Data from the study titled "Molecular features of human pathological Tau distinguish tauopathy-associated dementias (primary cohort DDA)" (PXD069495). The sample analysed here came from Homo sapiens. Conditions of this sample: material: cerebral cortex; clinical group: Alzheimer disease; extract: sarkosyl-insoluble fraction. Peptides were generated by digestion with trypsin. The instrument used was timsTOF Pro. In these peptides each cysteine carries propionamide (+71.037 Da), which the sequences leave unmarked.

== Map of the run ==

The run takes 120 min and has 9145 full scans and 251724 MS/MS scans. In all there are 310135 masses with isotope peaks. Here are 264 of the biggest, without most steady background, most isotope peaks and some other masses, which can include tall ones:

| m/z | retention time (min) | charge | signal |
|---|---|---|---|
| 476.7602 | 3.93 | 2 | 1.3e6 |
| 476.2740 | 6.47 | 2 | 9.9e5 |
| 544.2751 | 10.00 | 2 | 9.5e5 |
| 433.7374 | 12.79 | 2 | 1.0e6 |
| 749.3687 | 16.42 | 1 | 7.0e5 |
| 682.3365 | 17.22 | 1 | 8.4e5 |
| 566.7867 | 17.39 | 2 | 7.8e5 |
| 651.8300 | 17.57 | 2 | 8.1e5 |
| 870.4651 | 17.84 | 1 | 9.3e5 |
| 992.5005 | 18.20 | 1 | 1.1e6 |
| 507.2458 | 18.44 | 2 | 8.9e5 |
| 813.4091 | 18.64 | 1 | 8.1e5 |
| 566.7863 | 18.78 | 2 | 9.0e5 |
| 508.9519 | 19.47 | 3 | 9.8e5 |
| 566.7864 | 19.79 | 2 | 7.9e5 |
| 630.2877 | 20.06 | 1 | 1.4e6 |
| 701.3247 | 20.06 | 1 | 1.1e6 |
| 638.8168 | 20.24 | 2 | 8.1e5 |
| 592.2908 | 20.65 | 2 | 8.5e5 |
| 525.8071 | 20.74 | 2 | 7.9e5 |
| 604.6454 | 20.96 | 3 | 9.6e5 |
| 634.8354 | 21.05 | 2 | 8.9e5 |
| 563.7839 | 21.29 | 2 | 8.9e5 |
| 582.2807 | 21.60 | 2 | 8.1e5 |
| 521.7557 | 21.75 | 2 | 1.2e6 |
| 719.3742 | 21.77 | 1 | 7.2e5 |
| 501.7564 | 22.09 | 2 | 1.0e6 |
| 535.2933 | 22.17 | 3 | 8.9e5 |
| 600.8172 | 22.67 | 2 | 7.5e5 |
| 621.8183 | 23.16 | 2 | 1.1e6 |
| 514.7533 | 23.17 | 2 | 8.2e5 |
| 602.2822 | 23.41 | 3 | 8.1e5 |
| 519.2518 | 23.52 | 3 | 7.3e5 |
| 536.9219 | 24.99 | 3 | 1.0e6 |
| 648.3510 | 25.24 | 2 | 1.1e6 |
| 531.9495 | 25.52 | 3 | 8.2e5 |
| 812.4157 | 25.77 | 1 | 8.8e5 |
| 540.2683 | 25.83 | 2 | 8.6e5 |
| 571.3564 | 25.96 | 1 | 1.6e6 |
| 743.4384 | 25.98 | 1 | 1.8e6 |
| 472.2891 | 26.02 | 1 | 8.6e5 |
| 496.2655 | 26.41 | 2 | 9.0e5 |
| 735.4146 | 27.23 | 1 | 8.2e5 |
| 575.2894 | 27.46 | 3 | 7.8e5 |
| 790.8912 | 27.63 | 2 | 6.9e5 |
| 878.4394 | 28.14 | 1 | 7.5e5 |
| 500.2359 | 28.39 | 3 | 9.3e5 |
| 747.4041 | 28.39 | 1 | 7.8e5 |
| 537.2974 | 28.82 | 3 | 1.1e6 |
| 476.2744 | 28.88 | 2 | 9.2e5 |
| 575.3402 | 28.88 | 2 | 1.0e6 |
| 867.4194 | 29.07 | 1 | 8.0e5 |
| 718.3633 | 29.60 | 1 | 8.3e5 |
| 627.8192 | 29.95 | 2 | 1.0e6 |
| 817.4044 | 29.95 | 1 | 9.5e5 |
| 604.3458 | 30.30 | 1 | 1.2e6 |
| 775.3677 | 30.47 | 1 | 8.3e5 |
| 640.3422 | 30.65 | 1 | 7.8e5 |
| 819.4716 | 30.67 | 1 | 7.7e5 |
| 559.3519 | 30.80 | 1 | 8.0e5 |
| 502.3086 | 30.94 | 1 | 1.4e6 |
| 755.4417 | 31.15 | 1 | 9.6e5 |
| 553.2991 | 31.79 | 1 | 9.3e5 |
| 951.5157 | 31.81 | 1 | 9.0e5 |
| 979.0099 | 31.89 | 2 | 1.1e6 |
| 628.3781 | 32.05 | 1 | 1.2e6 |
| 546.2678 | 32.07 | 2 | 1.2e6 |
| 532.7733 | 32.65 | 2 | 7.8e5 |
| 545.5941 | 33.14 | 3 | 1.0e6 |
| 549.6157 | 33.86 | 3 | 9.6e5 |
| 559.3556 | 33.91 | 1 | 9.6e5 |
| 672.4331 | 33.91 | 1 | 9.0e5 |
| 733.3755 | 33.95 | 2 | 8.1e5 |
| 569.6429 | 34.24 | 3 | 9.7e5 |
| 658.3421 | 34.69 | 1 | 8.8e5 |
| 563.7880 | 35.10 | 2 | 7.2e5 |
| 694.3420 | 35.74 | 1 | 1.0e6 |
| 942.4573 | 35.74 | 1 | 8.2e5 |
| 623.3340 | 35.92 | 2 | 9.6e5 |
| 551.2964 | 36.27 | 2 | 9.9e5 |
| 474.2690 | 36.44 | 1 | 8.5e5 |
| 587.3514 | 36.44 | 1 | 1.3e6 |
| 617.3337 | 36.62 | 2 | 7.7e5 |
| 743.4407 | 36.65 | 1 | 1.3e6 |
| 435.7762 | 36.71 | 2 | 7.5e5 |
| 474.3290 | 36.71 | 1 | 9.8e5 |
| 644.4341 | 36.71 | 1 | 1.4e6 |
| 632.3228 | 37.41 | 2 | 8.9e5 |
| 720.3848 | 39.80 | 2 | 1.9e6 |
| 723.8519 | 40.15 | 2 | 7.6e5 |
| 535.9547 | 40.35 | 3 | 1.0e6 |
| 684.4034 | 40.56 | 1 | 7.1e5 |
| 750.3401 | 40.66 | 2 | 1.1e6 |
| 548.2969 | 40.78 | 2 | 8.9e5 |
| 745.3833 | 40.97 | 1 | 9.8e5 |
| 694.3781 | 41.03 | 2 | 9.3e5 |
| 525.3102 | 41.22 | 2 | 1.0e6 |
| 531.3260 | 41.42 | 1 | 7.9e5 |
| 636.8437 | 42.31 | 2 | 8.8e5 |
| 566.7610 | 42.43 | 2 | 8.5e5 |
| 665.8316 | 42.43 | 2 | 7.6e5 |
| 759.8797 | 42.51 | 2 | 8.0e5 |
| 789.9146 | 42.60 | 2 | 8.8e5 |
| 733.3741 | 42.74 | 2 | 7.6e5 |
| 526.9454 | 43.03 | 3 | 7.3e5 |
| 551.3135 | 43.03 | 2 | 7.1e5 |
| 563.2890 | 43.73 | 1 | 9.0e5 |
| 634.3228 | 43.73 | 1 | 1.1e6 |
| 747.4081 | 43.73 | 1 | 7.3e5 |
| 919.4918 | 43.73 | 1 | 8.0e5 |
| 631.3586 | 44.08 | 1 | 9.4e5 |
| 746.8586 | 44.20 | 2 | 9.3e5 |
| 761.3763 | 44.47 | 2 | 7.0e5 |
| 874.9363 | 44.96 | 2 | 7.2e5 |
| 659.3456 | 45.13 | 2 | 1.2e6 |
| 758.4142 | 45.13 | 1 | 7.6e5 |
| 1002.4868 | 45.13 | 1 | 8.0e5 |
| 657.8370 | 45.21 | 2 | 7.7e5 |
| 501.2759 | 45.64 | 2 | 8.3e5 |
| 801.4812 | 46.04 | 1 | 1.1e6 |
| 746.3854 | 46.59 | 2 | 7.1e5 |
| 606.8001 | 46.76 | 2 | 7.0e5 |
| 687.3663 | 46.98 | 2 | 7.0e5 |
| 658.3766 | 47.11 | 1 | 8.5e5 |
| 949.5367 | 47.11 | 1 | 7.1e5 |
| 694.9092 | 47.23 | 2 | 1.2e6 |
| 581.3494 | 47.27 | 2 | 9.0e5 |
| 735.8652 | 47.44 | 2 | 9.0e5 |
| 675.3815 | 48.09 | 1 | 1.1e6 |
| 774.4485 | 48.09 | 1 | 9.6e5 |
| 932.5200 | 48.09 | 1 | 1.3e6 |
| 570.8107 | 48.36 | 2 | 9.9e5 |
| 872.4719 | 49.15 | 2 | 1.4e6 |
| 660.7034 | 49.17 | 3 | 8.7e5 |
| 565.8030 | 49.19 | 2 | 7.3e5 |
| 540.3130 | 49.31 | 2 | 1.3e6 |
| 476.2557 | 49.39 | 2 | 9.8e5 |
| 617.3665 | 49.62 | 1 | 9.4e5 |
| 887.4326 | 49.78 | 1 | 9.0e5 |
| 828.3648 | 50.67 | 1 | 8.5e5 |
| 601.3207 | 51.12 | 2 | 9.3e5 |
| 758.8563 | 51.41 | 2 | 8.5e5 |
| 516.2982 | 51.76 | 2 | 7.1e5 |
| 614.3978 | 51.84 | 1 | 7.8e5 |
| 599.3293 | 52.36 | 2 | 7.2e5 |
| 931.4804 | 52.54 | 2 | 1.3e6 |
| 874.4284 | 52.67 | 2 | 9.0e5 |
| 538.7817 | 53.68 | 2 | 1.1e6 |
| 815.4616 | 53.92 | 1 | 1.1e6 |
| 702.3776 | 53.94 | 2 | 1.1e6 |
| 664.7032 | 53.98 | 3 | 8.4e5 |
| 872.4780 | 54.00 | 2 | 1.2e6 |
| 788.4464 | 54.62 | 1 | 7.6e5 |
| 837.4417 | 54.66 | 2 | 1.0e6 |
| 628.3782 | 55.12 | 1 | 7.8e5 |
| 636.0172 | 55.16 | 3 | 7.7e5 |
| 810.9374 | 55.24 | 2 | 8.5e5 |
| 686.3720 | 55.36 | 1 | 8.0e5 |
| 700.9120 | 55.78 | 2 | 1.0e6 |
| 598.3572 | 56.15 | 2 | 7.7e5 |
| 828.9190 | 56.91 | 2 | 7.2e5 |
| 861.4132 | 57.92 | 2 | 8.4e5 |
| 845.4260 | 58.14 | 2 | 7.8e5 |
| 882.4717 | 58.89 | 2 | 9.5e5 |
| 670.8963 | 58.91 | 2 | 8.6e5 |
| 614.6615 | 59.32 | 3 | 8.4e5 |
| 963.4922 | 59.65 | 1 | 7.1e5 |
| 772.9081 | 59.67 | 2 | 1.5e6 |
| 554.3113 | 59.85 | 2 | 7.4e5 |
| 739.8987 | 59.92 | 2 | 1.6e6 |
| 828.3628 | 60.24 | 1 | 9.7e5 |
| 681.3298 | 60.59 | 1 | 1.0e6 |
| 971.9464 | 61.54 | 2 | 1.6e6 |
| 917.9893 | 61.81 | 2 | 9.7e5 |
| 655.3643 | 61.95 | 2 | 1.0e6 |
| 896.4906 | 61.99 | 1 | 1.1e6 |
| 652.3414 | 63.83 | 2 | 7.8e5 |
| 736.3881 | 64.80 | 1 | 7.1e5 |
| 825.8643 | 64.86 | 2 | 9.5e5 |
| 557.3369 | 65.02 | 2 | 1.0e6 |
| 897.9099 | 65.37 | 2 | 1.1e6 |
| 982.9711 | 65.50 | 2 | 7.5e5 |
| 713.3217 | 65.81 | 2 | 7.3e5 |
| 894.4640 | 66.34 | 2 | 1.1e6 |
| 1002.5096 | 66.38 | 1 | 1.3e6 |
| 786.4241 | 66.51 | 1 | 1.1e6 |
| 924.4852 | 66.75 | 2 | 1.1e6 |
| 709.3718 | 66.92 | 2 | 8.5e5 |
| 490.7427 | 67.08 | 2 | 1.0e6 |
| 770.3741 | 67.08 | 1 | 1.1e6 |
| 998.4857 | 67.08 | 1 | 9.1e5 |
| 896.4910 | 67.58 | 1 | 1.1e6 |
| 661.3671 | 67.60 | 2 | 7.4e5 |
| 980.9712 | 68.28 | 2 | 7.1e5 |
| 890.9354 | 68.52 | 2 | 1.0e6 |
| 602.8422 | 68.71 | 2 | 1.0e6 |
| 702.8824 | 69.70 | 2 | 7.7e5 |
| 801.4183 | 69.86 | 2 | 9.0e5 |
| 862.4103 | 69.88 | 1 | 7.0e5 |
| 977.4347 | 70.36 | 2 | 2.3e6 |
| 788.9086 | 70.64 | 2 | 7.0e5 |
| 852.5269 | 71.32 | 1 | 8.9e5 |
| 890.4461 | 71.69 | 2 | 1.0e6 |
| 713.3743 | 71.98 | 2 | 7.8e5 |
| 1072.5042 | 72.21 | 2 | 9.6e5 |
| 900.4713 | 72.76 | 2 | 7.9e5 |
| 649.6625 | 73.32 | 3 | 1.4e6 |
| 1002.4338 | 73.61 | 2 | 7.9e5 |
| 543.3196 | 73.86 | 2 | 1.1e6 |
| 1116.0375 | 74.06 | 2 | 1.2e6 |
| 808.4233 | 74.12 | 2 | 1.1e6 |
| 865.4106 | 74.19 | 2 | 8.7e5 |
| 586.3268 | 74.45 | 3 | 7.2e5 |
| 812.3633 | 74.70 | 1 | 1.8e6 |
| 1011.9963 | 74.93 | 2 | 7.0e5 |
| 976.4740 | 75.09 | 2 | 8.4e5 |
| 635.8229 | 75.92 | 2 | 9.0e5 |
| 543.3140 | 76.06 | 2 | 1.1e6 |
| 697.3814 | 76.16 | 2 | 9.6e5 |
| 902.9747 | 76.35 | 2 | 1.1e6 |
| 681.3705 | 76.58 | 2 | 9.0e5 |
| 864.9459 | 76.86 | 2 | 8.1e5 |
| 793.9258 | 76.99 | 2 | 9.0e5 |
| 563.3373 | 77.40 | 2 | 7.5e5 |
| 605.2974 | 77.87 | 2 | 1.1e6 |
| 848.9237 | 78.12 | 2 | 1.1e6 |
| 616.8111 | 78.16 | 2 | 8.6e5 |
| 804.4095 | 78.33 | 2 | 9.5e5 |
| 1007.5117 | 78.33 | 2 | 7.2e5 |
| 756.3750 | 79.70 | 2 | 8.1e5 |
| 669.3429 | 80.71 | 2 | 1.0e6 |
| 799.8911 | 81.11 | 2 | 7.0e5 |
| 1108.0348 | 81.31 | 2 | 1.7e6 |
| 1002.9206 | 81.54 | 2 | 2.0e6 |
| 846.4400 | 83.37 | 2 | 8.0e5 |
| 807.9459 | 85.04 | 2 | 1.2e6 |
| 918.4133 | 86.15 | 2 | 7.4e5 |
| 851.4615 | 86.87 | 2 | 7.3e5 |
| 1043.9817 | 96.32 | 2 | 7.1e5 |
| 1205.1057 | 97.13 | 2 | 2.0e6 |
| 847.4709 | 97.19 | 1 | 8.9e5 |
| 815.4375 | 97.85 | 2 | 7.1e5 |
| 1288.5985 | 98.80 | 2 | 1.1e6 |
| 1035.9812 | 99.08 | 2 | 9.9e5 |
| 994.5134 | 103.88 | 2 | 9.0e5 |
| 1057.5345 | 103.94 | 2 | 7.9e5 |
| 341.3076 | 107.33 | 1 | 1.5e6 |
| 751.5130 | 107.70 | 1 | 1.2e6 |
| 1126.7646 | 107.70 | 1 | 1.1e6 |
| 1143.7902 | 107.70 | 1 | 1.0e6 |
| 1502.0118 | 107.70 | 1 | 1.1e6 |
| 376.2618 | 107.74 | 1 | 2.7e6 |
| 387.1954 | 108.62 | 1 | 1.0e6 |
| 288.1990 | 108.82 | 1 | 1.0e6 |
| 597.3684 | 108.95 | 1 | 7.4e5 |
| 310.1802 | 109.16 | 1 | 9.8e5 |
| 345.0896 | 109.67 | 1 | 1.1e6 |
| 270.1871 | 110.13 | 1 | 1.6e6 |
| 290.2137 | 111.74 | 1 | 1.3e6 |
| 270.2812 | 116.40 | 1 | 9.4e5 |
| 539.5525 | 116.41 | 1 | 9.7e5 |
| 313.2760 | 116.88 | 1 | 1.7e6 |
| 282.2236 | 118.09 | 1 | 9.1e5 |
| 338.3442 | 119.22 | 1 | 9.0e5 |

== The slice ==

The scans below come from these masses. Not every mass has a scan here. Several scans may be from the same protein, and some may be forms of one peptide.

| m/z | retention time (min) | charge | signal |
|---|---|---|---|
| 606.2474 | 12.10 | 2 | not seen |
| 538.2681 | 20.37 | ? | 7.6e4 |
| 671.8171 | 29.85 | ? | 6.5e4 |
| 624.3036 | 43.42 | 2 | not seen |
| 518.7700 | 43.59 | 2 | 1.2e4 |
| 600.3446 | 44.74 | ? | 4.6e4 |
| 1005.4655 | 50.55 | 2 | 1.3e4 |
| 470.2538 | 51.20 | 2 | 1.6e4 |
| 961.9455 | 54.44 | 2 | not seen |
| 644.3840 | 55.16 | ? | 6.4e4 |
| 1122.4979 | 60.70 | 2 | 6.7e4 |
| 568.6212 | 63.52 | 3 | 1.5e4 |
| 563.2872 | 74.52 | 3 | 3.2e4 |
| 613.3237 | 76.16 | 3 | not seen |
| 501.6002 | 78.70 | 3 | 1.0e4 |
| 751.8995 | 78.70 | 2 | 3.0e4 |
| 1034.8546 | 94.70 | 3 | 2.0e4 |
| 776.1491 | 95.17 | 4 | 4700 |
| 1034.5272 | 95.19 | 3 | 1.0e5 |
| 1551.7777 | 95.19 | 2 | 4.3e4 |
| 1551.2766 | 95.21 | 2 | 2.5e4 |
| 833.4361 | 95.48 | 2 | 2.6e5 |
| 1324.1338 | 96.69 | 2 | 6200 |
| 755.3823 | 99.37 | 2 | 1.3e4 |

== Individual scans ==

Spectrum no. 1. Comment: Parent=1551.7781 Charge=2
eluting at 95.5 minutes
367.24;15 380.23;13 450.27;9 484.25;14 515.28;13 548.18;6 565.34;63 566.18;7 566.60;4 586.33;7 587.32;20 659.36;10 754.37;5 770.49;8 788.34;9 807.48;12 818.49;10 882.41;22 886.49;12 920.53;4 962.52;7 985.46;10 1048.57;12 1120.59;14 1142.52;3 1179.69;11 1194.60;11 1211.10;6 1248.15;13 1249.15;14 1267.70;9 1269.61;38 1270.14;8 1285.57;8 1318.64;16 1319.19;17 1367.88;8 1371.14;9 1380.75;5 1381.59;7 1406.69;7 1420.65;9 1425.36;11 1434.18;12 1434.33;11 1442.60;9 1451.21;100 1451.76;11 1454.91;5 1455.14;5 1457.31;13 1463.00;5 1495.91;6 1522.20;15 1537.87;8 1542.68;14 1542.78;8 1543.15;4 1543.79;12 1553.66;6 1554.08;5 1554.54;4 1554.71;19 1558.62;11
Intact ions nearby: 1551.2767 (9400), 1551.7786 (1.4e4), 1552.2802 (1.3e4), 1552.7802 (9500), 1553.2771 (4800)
Top candidate: TVPPAVPGVTFLSGGQSEEEASFN[Deamidated]LNAINR (35%); alternatively TVPPAVPGVTFLSGGQSEEEASFNLN[Deamidated]AINR (5%); alternatively anything else (60%)
These differ only in where the modification sits.
Interpreted peaks, taking the likeliest candidate: 565.34: b6, 587.32: y5, 818.49: b9, 962.52: y8, 1048.57: b11-H2O, 1120.59: y10, 1179.69: b12, 1269.61: y24(2+), 1380.75: b15, 1542.78: parent-H2O(2+)

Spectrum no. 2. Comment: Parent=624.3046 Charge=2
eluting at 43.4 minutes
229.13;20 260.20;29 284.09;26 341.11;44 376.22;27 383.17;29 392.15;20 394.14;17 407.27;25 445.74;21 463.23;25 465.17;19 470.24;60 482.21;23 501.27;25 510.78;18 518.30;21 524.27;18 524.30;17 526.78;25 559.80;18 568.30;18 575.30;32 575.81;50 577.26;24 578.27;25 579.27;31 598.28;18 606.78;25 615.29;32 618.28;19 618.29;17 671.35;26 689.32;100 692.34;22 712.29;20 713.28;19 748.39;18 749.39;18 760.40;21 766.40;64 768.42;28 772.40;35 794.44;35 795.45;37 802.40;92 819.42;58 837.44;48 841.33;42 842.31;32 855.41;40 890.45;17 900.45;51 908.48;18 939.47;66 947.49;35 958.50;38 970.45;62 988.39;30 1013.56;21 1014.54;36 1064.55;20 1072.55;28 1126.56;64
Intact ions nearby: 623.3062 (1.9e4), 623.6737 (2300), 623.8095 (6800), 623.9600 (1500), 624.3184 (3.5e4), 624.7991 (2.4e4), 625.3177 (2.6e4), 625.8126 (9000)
Top candidate: DNAGAATEE[Dehydrated]FIK (25%); alternatively D[Dehydrated]NAGAATEEFIK (15%); alternatively DNAGAAT[Dehydrated]EEFIK (5%); alternatively anything else (55%)
These differ only in where the modification sits.
Interpreted peaks, taking the likeliest candidate: 260.20: y2, 284.09: b3-NH3, 341.11: b4-NH3, 407.27: y3, 482.21: b6-H2O, 501.27: y4-NH3, 518.30: y4, 615.29: parent-H2O(2+), 712.29: b8-H2O, 713.28: b8-NH3, 748.39: y6, 802.40: y7-NH3, 819.42: y7, 841.33: b9, 890.45: y8, 947.49: y9, 988.39: b10

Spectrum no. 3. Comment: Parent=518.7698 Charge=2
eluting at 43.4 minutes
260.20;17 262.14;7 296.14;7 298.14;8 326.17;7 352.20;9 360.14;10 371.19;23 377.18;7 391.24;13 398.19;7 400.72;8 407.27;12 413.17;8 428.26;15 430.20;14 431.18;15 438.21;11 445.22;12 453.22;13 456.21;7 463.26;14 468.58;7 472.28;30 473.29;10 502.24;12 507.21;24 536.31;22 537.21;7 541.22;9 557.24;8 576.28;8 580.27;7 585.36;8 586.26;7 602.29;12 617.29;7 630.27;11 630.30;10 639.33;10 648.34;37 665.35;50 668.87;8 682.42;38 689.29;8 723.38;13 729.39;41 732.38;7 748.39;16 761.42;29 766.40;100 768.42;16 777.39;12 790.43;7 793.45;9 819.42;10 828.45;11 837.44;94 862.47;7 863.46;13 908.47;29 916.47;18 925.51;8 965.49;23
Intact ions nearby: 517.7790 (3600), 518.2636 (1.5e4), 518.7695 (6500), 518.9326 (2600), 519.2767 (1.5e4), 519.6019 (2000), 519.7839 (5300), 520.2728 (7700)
Top candidate: AGAATEEFIK (99%)
Interpreted peaks: 260.20: y2, 360.14: internal-TEE, 431.18: internal-ATEE, 507.21: internal-TEEF, 536.31: y4, 630.27: b7, 665.35: y5, 748.39: y6-H2O, 766.40: y6, 819.42: y7-H2O, 837.44: y7, 908.47: y8, 965.49: y9

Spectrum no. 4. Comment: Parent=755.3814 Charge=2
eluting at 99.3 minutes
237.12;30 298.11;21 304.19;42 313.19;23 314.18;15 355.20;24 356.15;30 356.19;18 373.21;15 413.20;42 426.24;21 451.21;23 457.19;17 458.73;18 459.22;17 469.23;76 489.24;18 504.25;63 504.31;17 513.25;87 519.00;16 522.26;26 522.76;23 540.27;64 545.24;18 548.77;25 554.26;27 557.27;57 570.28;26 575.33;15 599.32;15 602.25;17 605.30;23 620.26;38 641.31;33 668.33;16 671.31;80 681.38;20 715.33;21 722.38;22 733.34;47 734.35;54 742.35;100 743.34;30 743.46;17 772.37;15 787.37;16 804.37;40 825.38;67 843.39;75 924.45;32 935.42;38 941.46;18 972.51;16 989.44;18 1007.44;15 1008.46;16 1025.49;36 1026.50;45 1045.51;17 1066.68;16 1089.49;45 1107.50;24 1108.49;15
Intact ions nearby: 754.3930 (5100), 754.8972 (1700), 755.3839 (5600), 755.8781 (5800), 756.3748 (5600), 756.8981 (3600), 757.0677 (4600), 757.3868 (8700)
Top candidate: YTPEEIAMATVTAL (99%)
Interpreted peaks: 237.12: a2, 304.19: y3, 504.31: y5, 575.33: y6, 602.25: b5-H2O, 620.26: b5, 715.33: b6-H2O, 733.34: b6, 804.37: b7, 935.42: b8, 1089.49: b10-H2O, 1107.50: b10

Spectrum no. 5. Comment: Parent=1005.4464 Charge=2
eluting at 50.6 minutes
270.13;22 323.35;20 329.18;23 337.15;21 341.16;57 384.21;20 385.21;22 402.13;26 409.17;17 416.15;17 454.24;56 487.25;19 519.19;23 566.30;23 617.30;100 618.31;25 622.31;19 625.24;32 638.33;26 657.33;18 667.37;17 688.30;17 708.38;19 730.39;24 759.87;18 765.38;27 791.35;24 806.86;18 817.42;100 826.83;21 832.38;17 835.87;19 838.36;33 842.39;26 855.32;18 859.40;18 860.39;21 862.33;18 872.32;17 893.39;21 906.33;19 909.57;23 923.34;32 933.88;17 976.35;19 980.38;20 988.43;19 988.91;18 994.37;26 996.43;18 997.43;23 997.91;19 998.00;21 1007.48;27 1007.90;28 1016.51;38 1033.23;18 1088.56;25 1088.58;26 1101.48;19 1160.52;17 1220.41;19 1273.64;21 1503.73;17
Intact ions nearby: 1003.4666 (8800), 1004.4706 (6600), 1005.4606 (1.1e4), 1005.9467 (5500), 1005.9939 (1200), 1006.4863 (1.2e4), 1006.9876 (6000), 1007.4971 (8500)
Top candidate: YEGSGEDGGAAAQSLYIANH (90%)
Interpreted peaks: 329.18: internal-QSL, 341.16: y3, 454.24: y4, 617.30: y5, 730.39: y6, 817.42: y7, 859.40: y18(2+), 923.34: b10, 976.35: b11-H2O, 994.37: b11, 996.43: parent-H2O(2+), 1016.51: y9

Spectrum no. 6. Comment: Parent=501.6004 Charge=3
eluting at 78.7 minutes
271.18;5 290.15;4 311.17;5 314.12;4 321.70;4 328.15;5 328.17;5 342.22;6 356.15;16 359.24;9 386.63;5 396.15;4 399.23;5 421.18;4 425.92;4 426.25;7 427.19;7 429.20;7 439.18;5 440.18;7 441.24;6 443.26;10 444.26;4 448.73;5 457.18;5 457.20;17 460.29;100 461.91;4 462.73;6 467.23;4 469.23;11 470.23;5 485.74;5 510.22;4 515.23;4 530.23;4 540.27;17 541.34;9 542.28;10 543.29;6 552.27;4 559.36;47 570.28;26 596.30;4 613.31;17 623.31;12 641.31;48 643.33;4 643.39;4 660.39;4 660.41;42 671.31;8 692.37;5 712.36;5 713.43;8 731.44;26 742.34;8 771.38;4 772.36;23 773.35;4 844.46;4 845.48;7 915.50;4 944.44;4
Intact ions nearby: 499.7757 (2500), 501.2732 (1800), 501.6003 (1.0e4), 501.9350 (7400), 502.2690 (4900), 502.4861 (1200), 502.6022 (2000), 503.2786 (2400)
Top candidate: TPEEIAMATVTALR (99%)
Interpreted peaks: 271.18: y2-NH3, 321.70: y6-H2O(2+), 328.15: b3, 342.22: y3-NH3, 356.15: internal-PEE, 359.24: y3, 429.20: a4, 439.18: b4-H2O, 443.26: y4-NH3, 457.20: b4, 460.29: y4, 469.23: internal-PEEI, 540.27: internal-PEEIA, 541.34: y5-H2O, 552.27: b5-H2O, 559.36: y5, 570.28: b5, 623.31: b6-H2O, 641.31: b6, 643.39: y6-NH3, 660.41: y6, 671.31: internal-PEEIAM, 692.37: y13-H2O(2+), 713.43: y7-H2O, 731.44: y7, 772.36: b7, 844.46: y8-H2O, 915.50: y9-H2O, 944.44: b9

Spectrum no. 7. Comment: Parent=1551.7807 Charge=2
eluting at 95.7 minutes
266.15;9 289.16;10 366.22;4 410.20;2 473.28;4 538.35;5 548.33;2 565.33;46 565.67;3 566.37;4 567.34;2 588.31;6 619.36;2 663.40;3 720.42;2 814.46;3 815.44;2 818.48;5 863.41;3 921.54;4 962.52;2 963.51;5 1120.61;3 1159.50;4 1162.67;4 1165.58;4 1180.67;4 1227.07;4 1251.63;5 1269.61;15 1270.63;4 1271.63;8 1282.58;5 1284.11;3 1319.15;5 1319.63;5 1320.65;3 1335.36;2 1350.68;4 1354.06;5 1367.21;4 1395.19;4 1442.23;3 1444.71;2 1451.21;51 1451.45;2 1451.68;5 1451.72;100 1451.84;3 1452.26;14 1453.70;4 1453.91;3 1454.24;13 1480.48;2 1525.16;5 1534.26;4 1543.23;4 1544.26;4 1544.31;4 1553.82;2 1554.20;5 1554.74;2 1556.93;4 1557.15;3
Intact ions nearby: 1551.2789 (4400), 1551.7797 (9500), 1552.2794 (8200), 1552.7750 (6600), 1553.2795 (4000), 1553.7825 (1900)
Top candidate: no confident match

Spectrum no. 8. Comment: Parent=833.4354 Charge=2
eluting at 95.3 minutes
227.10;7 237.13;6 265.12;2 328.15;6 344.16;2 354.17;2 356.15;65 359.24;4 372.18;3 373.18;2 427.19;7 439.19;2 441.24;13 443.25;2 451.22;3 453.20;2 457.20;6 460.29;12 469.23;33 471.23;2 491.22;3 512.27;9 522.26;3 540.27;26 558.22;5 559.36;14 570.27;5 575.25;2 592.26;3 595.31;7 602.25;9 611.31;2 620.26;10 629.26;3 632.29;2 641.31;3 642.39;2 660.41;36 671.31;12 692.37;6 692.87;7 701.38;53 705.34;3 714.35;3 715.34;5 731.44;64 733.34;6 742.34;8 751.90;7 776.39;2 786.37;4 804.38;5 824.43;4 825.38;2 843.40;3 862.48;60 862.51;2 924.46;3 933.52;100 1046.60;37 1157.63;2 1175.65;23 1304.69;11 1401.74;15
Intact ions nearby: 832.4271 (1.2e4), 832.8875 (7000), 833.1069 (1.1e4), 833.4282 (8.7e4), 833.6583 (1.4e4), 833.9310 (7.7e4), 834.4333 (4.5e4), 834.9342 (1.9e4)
Compared with scan 4, the neutral mass is about 156.11 Da heavier. Shared peaks include that scan's b5, b6 and b7. Shifted by that mass: that scan's y3 to 460.29 (y4 here), y5 to 660.41 (y6 here), y6 to 731.44 (y7 here).
Top candidate: YTPEEIAMATVTALR (99%)
Interpreted peaks: 227.10: internal-PE, 237.13: a2, 265.12: b2, 328.15: internal-TPE, 344.16: b3-H2O, 354.17: internal-EEI-H2O, 356.15: internal-PEE, 359.24: y3, 372.18: internal-EEI, 457.20: internal-TPEE, 460.29: y4, 469.23: internal-PEEI, 491.22: b4, 540.27: internal-PEEIA, 559.36: y5, 592.26: a5, 602.25: b5-H2O, 620.26: b5, 642.39: y6-H2O, 660.41: y6, 671.31: internal-PEEIAM, 692.37: y13-H2O(2+), 692.87: y13-H2O(2+) 13C, 701.38: y13(2+), 705.34: a6, 715.34: b6-H2O, 731.44: y7, 733.34: b6, 751.90: y14(2+), 776.39: a7, 786.37: b7-H2O, 804.38: b7, 824.43: parent-H2O(2+), 862.48: y8, 933.52: y9, 1046.60: y10, 1157.63: y11-H2O, 1175.65: y11, 1304.69: y12, 1401.74: y13

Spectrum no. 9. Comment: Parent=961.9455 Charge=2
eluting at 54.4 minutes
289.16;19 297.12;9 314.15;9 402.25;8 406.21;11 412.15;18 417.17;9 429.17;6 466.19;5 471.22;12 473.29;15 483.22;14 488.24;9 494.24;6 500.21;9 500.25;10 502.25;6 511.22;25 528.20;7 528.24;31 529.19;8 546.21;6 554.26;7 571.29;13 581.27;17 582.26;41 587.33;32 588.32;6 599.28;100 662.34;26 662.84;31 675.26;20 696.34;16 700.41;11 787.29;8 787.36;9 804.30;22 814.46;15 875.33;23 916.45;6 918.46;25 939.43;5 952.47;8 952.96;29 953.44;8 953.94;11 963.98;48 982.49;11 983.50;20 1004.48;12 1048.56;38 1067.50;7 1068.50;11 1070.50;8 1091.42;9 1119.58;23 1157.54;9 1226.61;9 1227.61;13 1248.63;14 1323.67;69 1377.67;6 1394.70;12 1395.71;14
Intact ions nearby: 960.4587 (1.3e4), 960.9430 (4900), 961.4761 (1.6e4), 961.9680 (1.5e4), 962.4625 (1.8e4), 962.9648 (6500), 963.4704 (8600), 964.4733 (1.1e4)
Top candidate: SGGQSEEEASFNLNAINR (99%)
Interpreted peaks: 289.16: y2, 402.25: y3, 417.17: b5, 473.29: y4, 528.20: b6-H2O, 529.19: b6-NH3, 546.21: b6, 587.33: y5, 675.26: b7, 700.41: y6, 804.30: b8, 814.46: y7, 875.33: b9, 952.96: parent-H2O(2+), 953.44: parent-NH3(2+), 953.94: parent-NH3(2+) 13C, 1048.56: y9, 1091.42: b11-H2O, 1119.58: y10, 1248.63: y11, 1377.67: y12

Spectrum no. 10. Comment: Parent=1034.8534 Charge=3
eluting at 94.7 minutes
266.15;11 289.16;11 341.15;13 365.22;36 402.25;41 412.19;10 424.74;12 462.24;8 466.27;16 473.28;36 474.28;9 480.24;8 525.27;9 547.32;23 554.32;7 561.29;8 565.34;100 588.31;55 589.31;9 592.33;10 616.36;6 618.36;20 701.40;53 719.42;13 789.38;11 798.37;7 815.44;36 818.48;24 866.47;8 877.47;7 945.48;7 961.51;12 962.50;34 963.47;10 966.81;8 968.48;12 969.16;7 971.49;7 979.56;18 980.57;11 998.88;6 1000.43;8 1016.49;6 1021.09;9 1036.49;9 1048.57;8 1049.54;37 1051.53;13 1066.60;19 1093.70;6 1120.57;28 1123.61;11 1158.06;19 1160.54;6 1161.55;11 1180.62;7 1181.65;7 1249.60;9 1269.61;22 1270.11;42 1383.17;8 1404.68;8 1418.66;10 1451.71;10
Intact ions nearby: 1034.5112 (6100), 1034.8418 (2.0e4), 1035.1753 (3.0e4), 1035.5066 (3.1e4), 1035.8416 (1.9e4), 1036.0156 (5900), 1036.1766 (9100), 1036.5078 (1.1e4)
Relative to scan 9, this peptide measures about 1179.66 Da heavier. Recurring here: scan 9's y2, y3 and y4.
Top candidate: TVPPAVPGVTFLSGGQSEEEASFNLN[Deamidated]AINR (99%)
Interpreted peaks: 266.15: internal-PPA, 289.16: y2, 365.22: internal-VPPA, 402.25: y3, 462.24: internal-SFNL, 466.27: b5, 473.28: y4, 525.27: y9(2+), 547.32: b6-H2O, 565.34: b6, 588.31: y5, 701.40: y6, 719.42: b8, 815.44: y7, 818.48: b9, 945.48: y8-NH3, 962.50: y8, 1048.57: b11-H2O, 1049.54: y9, 1066.60: b11, 1120.57: y10, 1269.61: y24(2+), 1270.11: y24(2+) 13C, 1451.71: y28(2+)

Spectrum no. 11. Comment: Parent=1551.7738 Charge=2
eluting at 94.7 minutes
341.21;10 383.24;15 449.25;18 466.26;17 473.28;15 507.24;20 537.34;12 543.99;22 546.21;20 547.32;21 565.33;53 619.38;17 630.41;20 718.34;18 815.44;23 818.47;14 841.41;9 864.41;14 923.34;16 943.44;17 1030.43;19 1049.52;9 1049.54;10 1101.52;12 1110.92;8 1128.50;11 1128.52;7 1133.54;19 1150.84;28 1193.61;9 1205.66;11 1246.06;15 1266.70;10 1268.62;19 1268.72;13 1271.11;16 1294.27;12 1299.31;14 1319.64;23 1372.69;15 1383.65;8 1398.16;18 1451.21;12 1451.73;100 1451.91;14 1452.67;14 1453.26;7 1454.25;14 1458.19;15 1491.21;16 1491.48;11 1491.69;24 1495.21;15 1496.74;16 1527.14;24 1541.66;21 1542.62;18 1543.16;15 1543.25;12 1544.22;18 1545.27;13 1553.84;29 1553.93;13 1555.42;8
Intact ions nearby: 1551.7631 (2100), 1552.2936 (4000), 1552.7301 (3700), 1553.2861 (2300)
The same neutral mass as scan 10, in a different charge state and at about the same time. The peaks in common include that scan's b5, b6, b9, y4, y7, y9 and y28(2+).
Top candidate: TVPPAVPGVTFLSGGQSEEEASFNLN[Deamidated]AINR (60%); alternatively TVPPAVPGVTFLSGGQSEEEASFN[Deamidated]LNAINR (20%); alternatively anything else (20%)
These differ only in where the modification sits.
Interpreted peaks, taking the likeliest candidate: 466.26: b5, 473.28: y4, 537.34: a6, 547.32: b6-H2O, 565.33: b6, 815.44: y7, 818.47: b9, 1049.54: y9, 1266.70: b13, 1451.73: y28(2+), 1543.25: parent-NH3(2+)

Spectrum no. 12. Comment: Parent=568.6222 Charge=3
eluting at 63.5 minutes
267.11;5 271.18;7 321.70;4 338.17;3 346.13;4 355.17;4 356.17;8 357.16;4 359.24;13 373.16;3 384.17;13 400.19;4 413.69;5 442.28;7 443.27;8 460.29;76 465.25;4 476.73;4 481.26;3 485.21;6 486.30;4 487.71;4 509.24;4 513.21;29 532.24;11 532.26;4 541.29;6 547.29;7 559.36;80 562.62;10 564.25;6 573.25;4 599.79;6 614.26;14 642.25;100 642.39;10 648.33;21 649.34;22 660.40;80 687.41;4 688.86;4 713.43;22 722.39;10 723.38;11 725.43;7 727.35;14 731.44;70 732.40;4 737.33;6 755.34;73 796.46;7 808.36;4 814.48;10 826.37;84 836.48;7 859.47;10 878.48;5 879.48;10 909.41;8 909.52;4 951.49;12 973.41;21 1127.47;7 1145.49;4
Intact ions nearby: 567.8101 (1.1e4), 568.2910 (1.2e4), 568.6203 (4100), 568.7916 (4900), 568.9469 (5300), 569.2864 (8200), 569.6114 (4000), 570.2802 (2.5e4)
Compared with scan 8, the neutral mass is about 37.99 Da heavier. The peaks in common include that scan's y3, y4, y5, y6 and y7.
Top candidate: YTPEEIAM[Oxidation]ATVTALR plus a sodium ion in place of a proton (+21.982 Da), site not determined (90%)
Interpreted peaks: 271.18: y2-NH3, 321.70: y6-H2O(2+), 359.24: y3, 442.28: y4-H2O, 443.27: y4-NH3, 460.29: y4, 559.36: y5, 562.62: parent-H2O(3+), 642.25: b5, 642.39: y6-H2O, 660.40: y6, 713.43: y7-H2O, 731.44: y7, 737.33: b6-H2O, 755.34: b6, 808.36: b7-H2O, 814.48: y8-CH4SO, 826.37: b7, 878.48: y8, 973.41: b8, 1127.47: b10-H2O, 1145.49: b10

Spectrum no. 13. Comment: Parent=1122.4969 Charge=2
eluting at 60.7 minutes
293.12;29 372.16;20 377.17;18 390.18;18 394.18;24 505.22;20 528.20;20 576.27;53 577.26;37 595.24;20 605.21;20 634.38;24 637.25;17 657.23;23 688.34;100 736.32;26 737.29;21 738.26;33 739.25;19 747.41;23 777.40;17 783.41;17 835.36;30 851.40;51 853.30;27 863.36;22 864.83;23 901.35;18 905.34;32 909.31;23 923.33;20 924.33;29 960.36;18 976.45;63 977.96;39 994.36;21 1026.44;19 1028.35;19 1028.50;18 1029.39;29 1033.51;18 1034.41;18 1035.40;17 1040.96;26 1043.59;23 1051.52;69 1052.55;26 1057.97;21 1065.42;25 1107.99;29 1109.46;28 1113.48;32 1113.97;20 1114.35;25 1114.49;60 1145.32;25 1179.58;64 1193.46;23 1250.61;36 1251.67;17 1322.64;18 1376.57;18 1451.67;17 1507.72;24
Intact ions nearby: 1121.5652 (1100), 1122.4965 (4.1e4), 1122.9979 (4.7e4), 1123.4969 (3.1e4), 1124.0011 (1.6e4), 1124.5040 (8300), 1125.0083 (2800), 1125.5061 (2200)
Against scan 5, the neutral mass is about 234.10 Da heavier. Recurring here: scan 5's b10 and b11. Shifted by that mass, divided by the ion's charge: that scan's y4 to 688.34 (y6 here), y5 to 851.40 (y7 here), y7 to 1051.52 (y9 here), y9 to 1250.61 (y11 here), y18(2+) to 976.45 (y20(2+) here).
Top candidate: YEGSGEDGGAAAQSLYIANHAY (90%)
Interpreted peaks: 390.18: y3, 394.18: internal-ANHA, 605.21: b6-H2O, 688.34: y6, 738.26: b7, 851.40: y7, 905.34: b10-H2O, 923.33: b10, 976.45: y20(2+), 994.36: b11, 1033.51: y9-H2O, 1040.96: y21(2+), 1051.52: y9, 1065.42: b12, 1113.48: parent-H2O(2+), 1113.97: parent-NH3(2+), 1179.58: y10, 1193.46: b13, 1250.61: y11, 1376.57: b15-NH3

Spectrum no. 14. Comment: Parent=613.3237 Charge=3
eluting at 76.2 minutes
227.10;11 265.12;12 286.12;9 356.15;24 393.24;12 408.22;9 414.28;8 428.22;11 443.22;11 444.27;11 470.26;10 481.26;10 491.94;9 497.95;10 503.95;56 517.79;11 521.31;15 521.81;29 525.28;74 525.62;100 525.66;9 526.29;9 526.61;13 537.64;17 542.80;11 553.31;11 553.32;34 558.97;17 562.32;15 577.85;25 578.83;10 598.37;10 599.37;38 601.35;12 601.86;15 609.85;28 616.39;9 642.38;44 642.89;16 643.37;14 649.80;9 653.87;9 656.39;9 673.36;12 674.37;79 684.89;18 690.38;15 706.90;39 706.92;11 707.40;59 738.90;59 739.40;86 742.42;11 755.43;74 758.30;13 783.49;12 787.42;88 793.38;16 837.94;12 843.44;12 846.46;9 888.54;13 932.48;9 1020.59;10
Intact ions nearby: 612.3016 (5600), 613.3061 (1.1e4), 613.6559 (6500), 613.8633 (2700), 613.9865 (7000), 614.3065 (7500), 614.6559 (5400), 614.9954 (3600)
Against scan 8, this peptide measures about 172.09 Da heavier. Shared peaks include that scan's b2. Moved by the same mass, divided by the ion's charge: that scan's y13(2+) to 787.42 (y14(2+) here), y14(2+) to 837.94 (y15(2+) here).
Top candidate: YTPEEIAM[Oxidation]ATVTALRR (99%)
Interpreted peaks: 265.12: b2, 356.15: internal-PEE, 444.27: y8(2+), 517.79: y9(2+), 521.31: y10-CH4SO(2+), 525.28: y14(3+), 525.62: y14(3+) 13C, 553.31: y10(2+), 558.97: y15(3+), 577.85: y11-CH4SO(2+), 598.37: y5-H2O, 599.37: y5-NH3, 601.35: y11-NH3(2+), 609.85: y11(2+), 616.39: y5, 642.38: y12-CH4SO(2+), 674.37: y12(2+), 706.90: y13-CH4SO(2+), 707.40: y13-CH4SO(2+) 13C, 738.90: y13(2+), 739.40: y13(2+) 13C, 787.42: y14(2+), 837.94: y15(2+)

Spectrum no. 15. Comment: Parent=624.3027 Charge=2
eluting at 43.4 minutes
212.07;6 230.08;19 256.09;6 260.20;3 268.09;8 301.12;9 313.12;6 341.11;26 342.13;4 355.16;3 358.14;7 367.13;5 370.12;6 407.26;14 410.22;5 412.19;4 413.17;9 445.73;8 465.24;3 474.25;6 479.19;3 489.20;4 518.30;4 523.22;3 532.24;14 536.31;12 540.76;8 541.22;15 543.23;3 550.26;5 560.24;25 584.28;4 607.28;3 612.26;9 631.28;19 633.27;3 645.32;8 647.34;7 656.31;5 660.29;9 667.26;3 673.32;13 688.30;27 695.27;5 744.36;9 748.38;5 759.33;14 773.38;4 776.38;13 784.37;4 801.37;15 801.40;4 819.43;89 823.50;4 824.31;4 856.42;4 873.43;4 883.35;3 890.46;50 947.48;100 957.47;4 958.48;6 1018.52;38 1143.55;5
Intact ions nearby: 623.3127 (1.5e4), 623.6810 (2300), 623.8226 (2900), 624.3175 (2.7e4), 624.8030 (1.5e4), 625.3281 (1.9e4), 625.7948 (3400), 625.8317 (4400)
Top candidate: DNAGAATE[Dehydrated]EFIK (60%); alternatively DNAGAAT[Dehydrated]EEFIK (30%); alternatively anything else (10%)
These differ only in where the modification sits.
Interpreted peaks, taking the likeliest candidate: 212.07: b2-H2O, 230.08: b2, 260.20: y2, 301.12: b3, 341.11: b4-NH3, 355.16: internal-AATE[Dehydrated], 358.14: b4, 407.26: y3, 410.22: y7(2+), 445.73: y8(2+), 465.24: y9-H2O(2+), 474.25: y9(2+), 489.20: internal-TE[Dehydrated]EF, 518.30: y4-H2O, 536.31: y4, 647.34: y5, 695.27: b8-NH3, 748.38: y6, 801.40: y7-H2O, 819.43: y7, 824.31: b9-NH3, 873.43: y8-NH3, 890.46: y8, 947.48: y9, 1018.52: y10

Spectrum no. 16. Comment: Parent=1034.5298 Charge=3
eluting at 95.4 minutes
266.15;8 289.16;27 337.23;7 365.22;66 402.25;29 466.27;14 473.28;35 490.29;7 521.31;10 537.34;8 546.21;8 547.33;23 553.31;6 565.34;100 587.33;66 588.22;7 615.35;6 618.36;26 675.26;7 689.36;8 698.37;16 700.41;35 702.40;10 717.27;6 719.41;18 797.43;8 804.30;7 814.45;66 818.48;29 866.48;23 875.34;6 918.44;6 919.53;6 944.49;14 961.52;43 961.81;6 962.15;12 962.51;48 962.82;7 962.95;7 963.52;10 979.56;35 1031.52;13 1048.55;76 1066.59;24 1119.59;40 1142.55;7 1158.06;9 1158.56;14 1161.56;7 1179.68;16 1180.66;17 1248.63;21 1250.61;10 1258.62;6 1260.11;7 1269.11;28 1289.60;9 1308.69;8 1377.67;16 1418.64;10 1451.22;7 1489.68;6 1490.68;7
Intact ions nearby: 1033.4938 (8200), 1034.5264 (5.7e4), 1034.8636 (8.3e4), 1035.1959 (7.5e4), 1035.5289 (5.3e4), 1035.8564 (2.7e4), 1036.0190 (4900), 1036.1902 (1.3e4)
Relative to scan 10, the neutral mass is about 0.97 Da lighter. The peaks in common include that scan's b5, b6, b8, b9, b11, y2, y3 and y4. Shifted by that mass: scan 10's y5 to 587.33, y6 to 700.41, y7 to 814.45, y8 to 961.52, y9 to 1048.55.
Top candidate: TVPPAVPGVTFLSGGQSEEEASFNLNAINR (99%)
Interpreted peaks: 266.15: internal-PPA, 289.16: y2, 365.22: internal-VPPA, 402.25: y3, 466.27: b5, 473.28: y4, 521.31: internal-PAVPGV, 537.34: a6, 547.33: b6-H2O, 565.34: b6, 587.33: y5, 615.35: internal-PGVTFL, 700.41: y6, 719.41: b8, 797.43: y7-NH3, 814.45: y7, 818.48: b9, 918.44: y17(2+), 919.53: b10, 944.49: y8-NH3, 961.52: y8, 1031.52: y9-NH3, 1048.55: y9, 1066.59: b11, 1119.59: y10, 1142.55: y21(2+), 1179.68: b12, 1248.63: y11, 1260.11: y24-H2O(2+), 1269.11: y24(2+), 1377.67: y12, 1451.22: y28(2+), 1489.68: y13-NH3, 1490.68: y13-NH3 13C

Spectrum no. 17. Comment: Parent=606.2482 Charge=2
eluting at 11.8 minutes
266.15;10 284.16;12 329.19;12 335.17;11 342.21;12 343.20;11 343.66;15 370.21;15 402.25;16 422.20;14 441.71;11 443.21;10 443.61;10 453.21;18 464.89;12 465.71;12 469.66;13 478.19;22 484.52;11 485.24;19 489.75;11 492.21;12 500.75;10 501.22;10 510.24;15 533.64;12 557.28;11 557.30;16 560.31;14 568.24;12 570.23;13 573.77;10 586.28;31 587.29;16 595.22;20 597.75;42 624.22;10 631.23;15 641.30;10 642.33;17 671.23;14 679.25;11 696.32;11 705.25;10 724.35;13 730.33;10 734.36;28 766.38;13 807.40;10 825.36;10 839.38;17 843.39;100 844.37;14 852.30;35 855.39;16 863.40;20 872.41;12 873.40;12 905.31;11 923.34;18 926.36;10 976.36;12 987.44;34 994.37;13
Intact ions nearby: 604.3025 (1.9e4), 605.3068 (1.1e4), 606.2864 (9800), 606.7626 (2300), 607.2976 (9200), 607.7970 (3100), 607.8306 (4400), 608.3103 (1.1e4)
Top candidate: YEGSGEDGGAAAQ (60%); alternatively anything else (40%)
Interpreted peaks: 852.30: b9, 923.34: b10, 976.36: b11-H2O, 994.37: b11

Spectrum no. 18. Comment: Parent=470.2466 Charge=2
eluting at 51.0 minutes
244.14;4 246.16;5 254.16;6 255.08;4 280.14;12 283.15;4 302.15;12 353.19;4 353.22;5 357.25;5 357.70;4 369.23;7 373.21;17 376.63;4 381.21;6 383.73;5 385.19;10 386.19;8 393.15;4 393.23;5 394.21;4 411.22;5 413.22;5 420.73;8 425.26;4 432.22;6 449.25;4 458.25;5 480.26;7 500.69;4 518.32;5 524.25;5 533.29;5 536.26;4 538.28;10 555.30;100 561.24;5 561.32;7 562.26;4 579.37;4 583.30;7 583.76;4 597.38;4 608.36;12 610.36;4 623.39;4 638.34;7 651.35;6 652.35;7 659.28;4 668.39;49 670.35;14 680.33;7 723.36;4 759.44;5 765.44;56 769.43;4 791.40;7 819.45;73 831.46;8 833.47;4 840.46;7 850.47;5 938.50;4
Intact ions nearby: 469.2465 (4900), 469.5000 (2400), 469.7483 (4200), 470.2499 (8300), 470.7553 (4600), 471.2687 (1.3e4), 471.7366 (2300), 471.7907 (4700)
Top candidate: CPLPRPW (99%)
Interpreted peaks: 302.15: y2, 385.19: b3, 458.25: y3, 538.28: y4-NH3, 555.30: y4, 638.34: b5, 651.35: y5-NH3, 668.39: y5, 765.44: y6

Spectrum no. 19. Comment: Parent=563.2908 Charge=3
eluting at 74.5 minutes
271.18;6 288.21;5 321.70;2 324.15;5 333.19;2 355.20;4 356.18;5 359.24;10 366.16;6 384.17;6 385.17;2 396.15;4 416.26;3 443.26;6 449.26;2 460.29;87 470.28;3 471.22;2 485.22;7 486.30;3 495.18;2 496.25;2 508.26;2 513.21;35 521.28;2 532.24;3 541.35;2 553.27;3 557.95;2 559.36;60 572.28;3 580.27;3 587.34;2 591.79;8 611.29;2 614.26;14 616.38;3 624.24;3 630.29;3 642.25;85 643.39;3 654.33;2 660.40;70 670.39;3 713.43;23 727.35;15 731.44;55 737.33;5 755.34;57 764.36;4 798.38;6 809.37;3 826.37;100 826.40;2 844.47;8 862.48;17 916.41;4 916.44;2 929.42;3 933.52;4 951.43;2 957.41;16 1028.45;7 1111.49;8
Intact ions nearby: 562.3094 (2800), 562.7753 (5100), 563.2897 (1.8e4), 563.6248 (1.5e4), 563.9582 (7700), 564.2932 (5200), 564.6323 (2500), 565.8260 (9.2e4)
Relative to scan 12, the neutral mass is about 15.99 Da lighter. Shared peaks include scan 12's b5, b6, b7, y3, y4, y5, y6 and y7. Shifted by that mass: that scan's b8 to 957.41, y8 to 862.48.
Top candidate: YTPEEIAMATVTALR with a sodium ion in place of a proton (+21.982 Da) (unlocalised) (90%)
Interpreted peaks: 271.18: y2-NH3, 288.21: y2, 321.70: y6-H2O(2+), 359.24: y3, 443.26: y4-NH3, 460.29: y4, 495.18: b4-H2O, 541.35: y5-H2O, 559.36: y5, 624.24: b5-H2O, 642.25: b5, 660.40: y6, 713.43: y7-H2O, 731.44: y7, 737.33: b6-H2O, 755.34: b6, 826.37: b7, 844.47: y8-H2O, 862.48: y8, 933.52: y9, 957.41: b8, 1028.45: b9, 1111.49: b10-H2O

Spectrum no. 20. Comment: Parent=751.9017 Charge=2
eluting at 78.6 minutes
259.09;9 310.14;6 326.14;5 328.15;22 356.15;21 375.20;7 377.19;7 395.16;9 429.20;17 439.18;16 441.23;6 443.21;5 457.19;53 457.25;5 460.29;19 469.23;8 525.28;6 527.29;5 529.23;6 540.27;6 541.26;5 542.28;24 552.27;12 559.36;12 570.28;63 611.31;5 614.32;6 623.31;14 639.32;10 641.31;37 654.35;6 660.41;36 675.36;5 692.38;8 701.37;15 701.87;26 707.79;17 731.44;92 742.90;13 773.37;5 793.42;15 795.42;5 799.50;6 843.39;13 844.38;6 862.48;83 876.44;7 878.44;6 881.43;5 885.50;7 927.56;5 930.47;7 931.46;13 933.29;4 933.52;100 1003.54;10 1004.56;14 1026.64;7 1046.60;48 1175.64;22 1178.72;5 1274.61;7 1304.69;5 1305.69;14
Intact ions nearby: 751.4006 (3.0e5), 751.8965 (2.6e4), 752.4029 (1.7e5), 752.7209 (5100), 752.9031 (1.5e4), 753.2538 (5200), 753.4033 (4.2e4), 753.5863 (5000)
Same neutral mass as scan 6, in a different charge state and at about the same time. Recurring here: scan 6's b3, b4, b5, b6, y4, y5, y6 and y7.
Top candidate: TPEEIAMATVTALR (99%)
Interpreted peaks: 259.09: internal-EE, 310.14: b3-H2O, 328.15: b3, 356.15: internal-PEE, 429.20: a4, 439.18: b4-H2O, 443.21: internal-EEIA, 457.19: b4, 460.29: y4, 469.23: internal-PEEI, 540.27: internal-PEEIA, 542.28: a5, 552.27: b5-H2O, 559.36: y5, 570.28: b5, 623.31: b6-H2O, 641.31: b6, 660.41: y6, 701.37: y13(2+), 731.44: y7, 742.90: parent-H2O(2+), 843.39: b8, 862.48: y8, 933.52: y9, 1046.60: y10, 1175.64: y11, 1304.69: y12

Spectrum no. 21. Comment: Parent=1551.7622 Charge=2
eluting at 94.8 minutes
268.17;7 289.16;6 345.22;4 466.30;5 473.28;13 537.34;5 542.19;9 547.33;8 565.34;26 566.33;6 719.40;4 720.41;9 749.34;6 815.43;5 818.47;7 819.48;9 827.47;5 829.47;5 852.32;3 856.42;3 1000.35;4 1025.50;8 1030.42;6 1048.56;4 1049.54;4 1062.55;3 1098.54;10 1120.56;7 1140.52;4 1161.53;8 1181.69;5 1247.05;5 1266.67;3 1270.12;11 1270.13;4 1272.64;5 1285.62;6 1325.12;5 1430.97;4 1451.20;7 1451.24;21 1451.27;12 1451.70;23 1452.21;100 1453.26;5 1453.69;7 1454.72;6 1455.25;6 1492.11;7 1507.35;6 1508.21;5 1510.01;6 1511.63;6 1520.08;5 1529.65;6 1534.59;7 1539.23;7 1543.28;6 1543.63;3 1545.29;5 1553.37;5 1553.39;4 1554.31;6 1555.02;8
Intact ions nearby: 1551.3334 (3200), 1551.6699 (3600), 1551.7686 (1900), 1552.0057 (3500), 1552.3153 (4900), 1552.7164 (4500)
The same neutral mass as scan 10, at another charge and at about the same time. Shared peaks include that scan's b6, b9, y2, y4, y7, y9, y10 and y28(2+).
Top candidate: TVPPAVPGVTFLSGGQSEEEASFNLN[Deamidated]AINR (70%); alternatively TVPPAVPGVTFLSGGQSEEEASFN[Deamidated]LNAINR (20%)
These differ only in where the modification sits.
Interpreted peaks, taking the likeliest candidate: 289.16: y2, 473.28: y4, 547.33: b6-H2O, 565.34: b6, 719.40: b8, 815.43: y7, 818.47: b9, 1048.56: b11-H2O, 1049.54: y9, 1120.56: y10, 1451.70: y28(2+), 1543.28: parent-NH3(2+)

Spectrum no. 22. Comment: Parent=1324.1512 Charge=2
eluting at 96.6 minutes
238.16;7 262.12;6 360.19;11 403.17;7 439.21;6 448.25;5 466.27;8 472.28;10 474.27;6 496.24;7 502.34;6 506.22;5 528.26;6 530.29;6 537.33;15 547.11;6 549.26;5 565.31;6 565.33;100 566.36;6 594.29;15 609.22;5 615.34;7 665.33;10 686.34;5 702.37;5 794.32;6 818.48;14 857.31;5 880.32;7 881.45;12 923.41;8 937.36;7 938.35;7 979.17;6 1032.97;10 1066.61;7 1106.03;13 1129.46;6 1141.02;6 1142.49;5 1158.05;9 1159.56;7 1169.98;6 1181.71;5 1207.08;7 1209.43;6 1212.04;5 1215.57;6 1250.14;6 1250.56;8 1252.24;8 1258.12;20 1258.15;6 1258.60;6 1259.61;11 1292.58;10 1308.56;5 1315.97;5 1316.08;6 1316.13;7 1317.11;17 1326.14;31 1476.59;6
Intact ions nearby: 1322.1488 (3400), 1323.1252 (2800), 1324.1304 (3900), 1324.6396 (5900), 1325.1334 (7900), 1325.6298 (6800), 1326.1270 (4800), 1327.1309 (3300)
Compared with scan 16, the neutral mass is about 454.28 Da lighter. The peaks in common include scan 16's b5, b6 and b9. Shifted by that mass: scan 16's y12 to 923.41 (y8 here).
Top candidate: TVPPAVPGVTFLSGGQSEEEASFNLN (90%)
Interpreted peaks: 360.19: y3, 466.27: b5, 565.33: b6, 594.29: y5, 665.33: y6, 818.48: b9, 923.41: y8

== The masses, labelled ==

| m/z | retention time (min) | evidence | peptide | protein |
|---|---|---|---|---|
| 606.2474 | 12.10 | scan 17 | YEGSGEDGGAAAQ (uncertain) | ALDOC, if the peptide is right |
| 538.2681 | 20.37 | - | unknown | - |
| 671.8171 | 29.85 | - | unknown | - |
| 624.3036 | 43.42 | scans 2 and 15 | DNAGAATE[Dehydrated]EFIK (site uncertain) | ALDOC |
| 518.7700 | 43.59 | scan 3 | AGAATEEFIK | ALDOC |
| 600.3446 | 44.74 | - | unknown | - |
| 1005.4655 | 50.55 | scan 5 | YEGSGEDGGAAAQSLYIANH | ALDOC |
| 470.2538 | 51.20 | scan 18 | CPLPRPW | ALDOC |
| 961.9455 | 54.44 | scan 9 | SGGQSEEEASFNLNAINR | ALDOC |
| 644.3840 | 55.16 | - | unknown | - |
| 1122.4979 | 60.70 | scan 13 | YEGSGEDGGAAAQSLYIANHAY | ALDOC |
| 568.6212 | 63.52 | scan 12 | YTPEEIAM[Oxidation]ATVTALR with a sodium ion in place of a proton (+21.982 Da) (unlocalised) | ALDOC |
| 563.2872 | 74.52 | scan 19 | YTPEEIAMATVTALR with a sodium ion in place of a proton (+21.982 Da) (unlocalised) | ALDOC |
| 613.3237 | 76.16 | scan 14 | YTPEEIAM[Oxidation]ATVTALRR | ALDOC |
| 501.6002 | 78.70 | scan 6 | TPEEIAMATVTALR | ALDOC |
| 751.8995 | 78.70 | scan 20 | TPEEIAMATVTALR | ALDOC |
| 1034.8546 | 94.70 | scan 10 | TVPPAVPGVTFLSGGQSEEEASFNLN[Deamidated]AINR | ALDOC |
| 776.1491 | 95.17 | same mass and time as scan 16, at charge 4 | TVPPAVPGVTFLSGGQSEEEASFNLNAINR | ALDOC |
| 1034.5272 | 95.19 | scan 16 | TVPPAVPGVTFLSGGQSEEEASFNLNAINR | ALDOC |
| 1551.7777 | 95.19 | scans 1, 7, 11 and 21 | TVPPAVPGVTFLSGGQSEEEASFNLN[Deamidated]AINR (site uncertain) | ALDOC |
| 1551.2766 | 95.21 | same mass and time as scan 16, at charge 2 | TVPPAVPGVTFLSGGQSEEEASFNLNAINR | ALDOC |
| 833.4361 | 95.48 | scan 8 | YTPEEIAMATVTALR | ALDOC |
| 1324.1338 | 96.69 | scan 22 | TVPPAVPGVTFLSGGQSEEEASFNLN | ALDOC |
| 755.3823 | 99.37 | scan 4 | YTPEEIAMATVTAL | ALDOC |

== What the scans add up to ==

- Scans 3, 4, 5, 6, 8, 9, 10, 11, 12, 13, 14, 15, 16, 18, 19, 20, 21 and 22: 12 peptides of Fructose-bisphosphate aldolase C (ALDOC, P09972). These scans cover residues 244-296, 319-330 and 343-364 of its 364 residues. Scans 1, 2 and 17 may belong here too.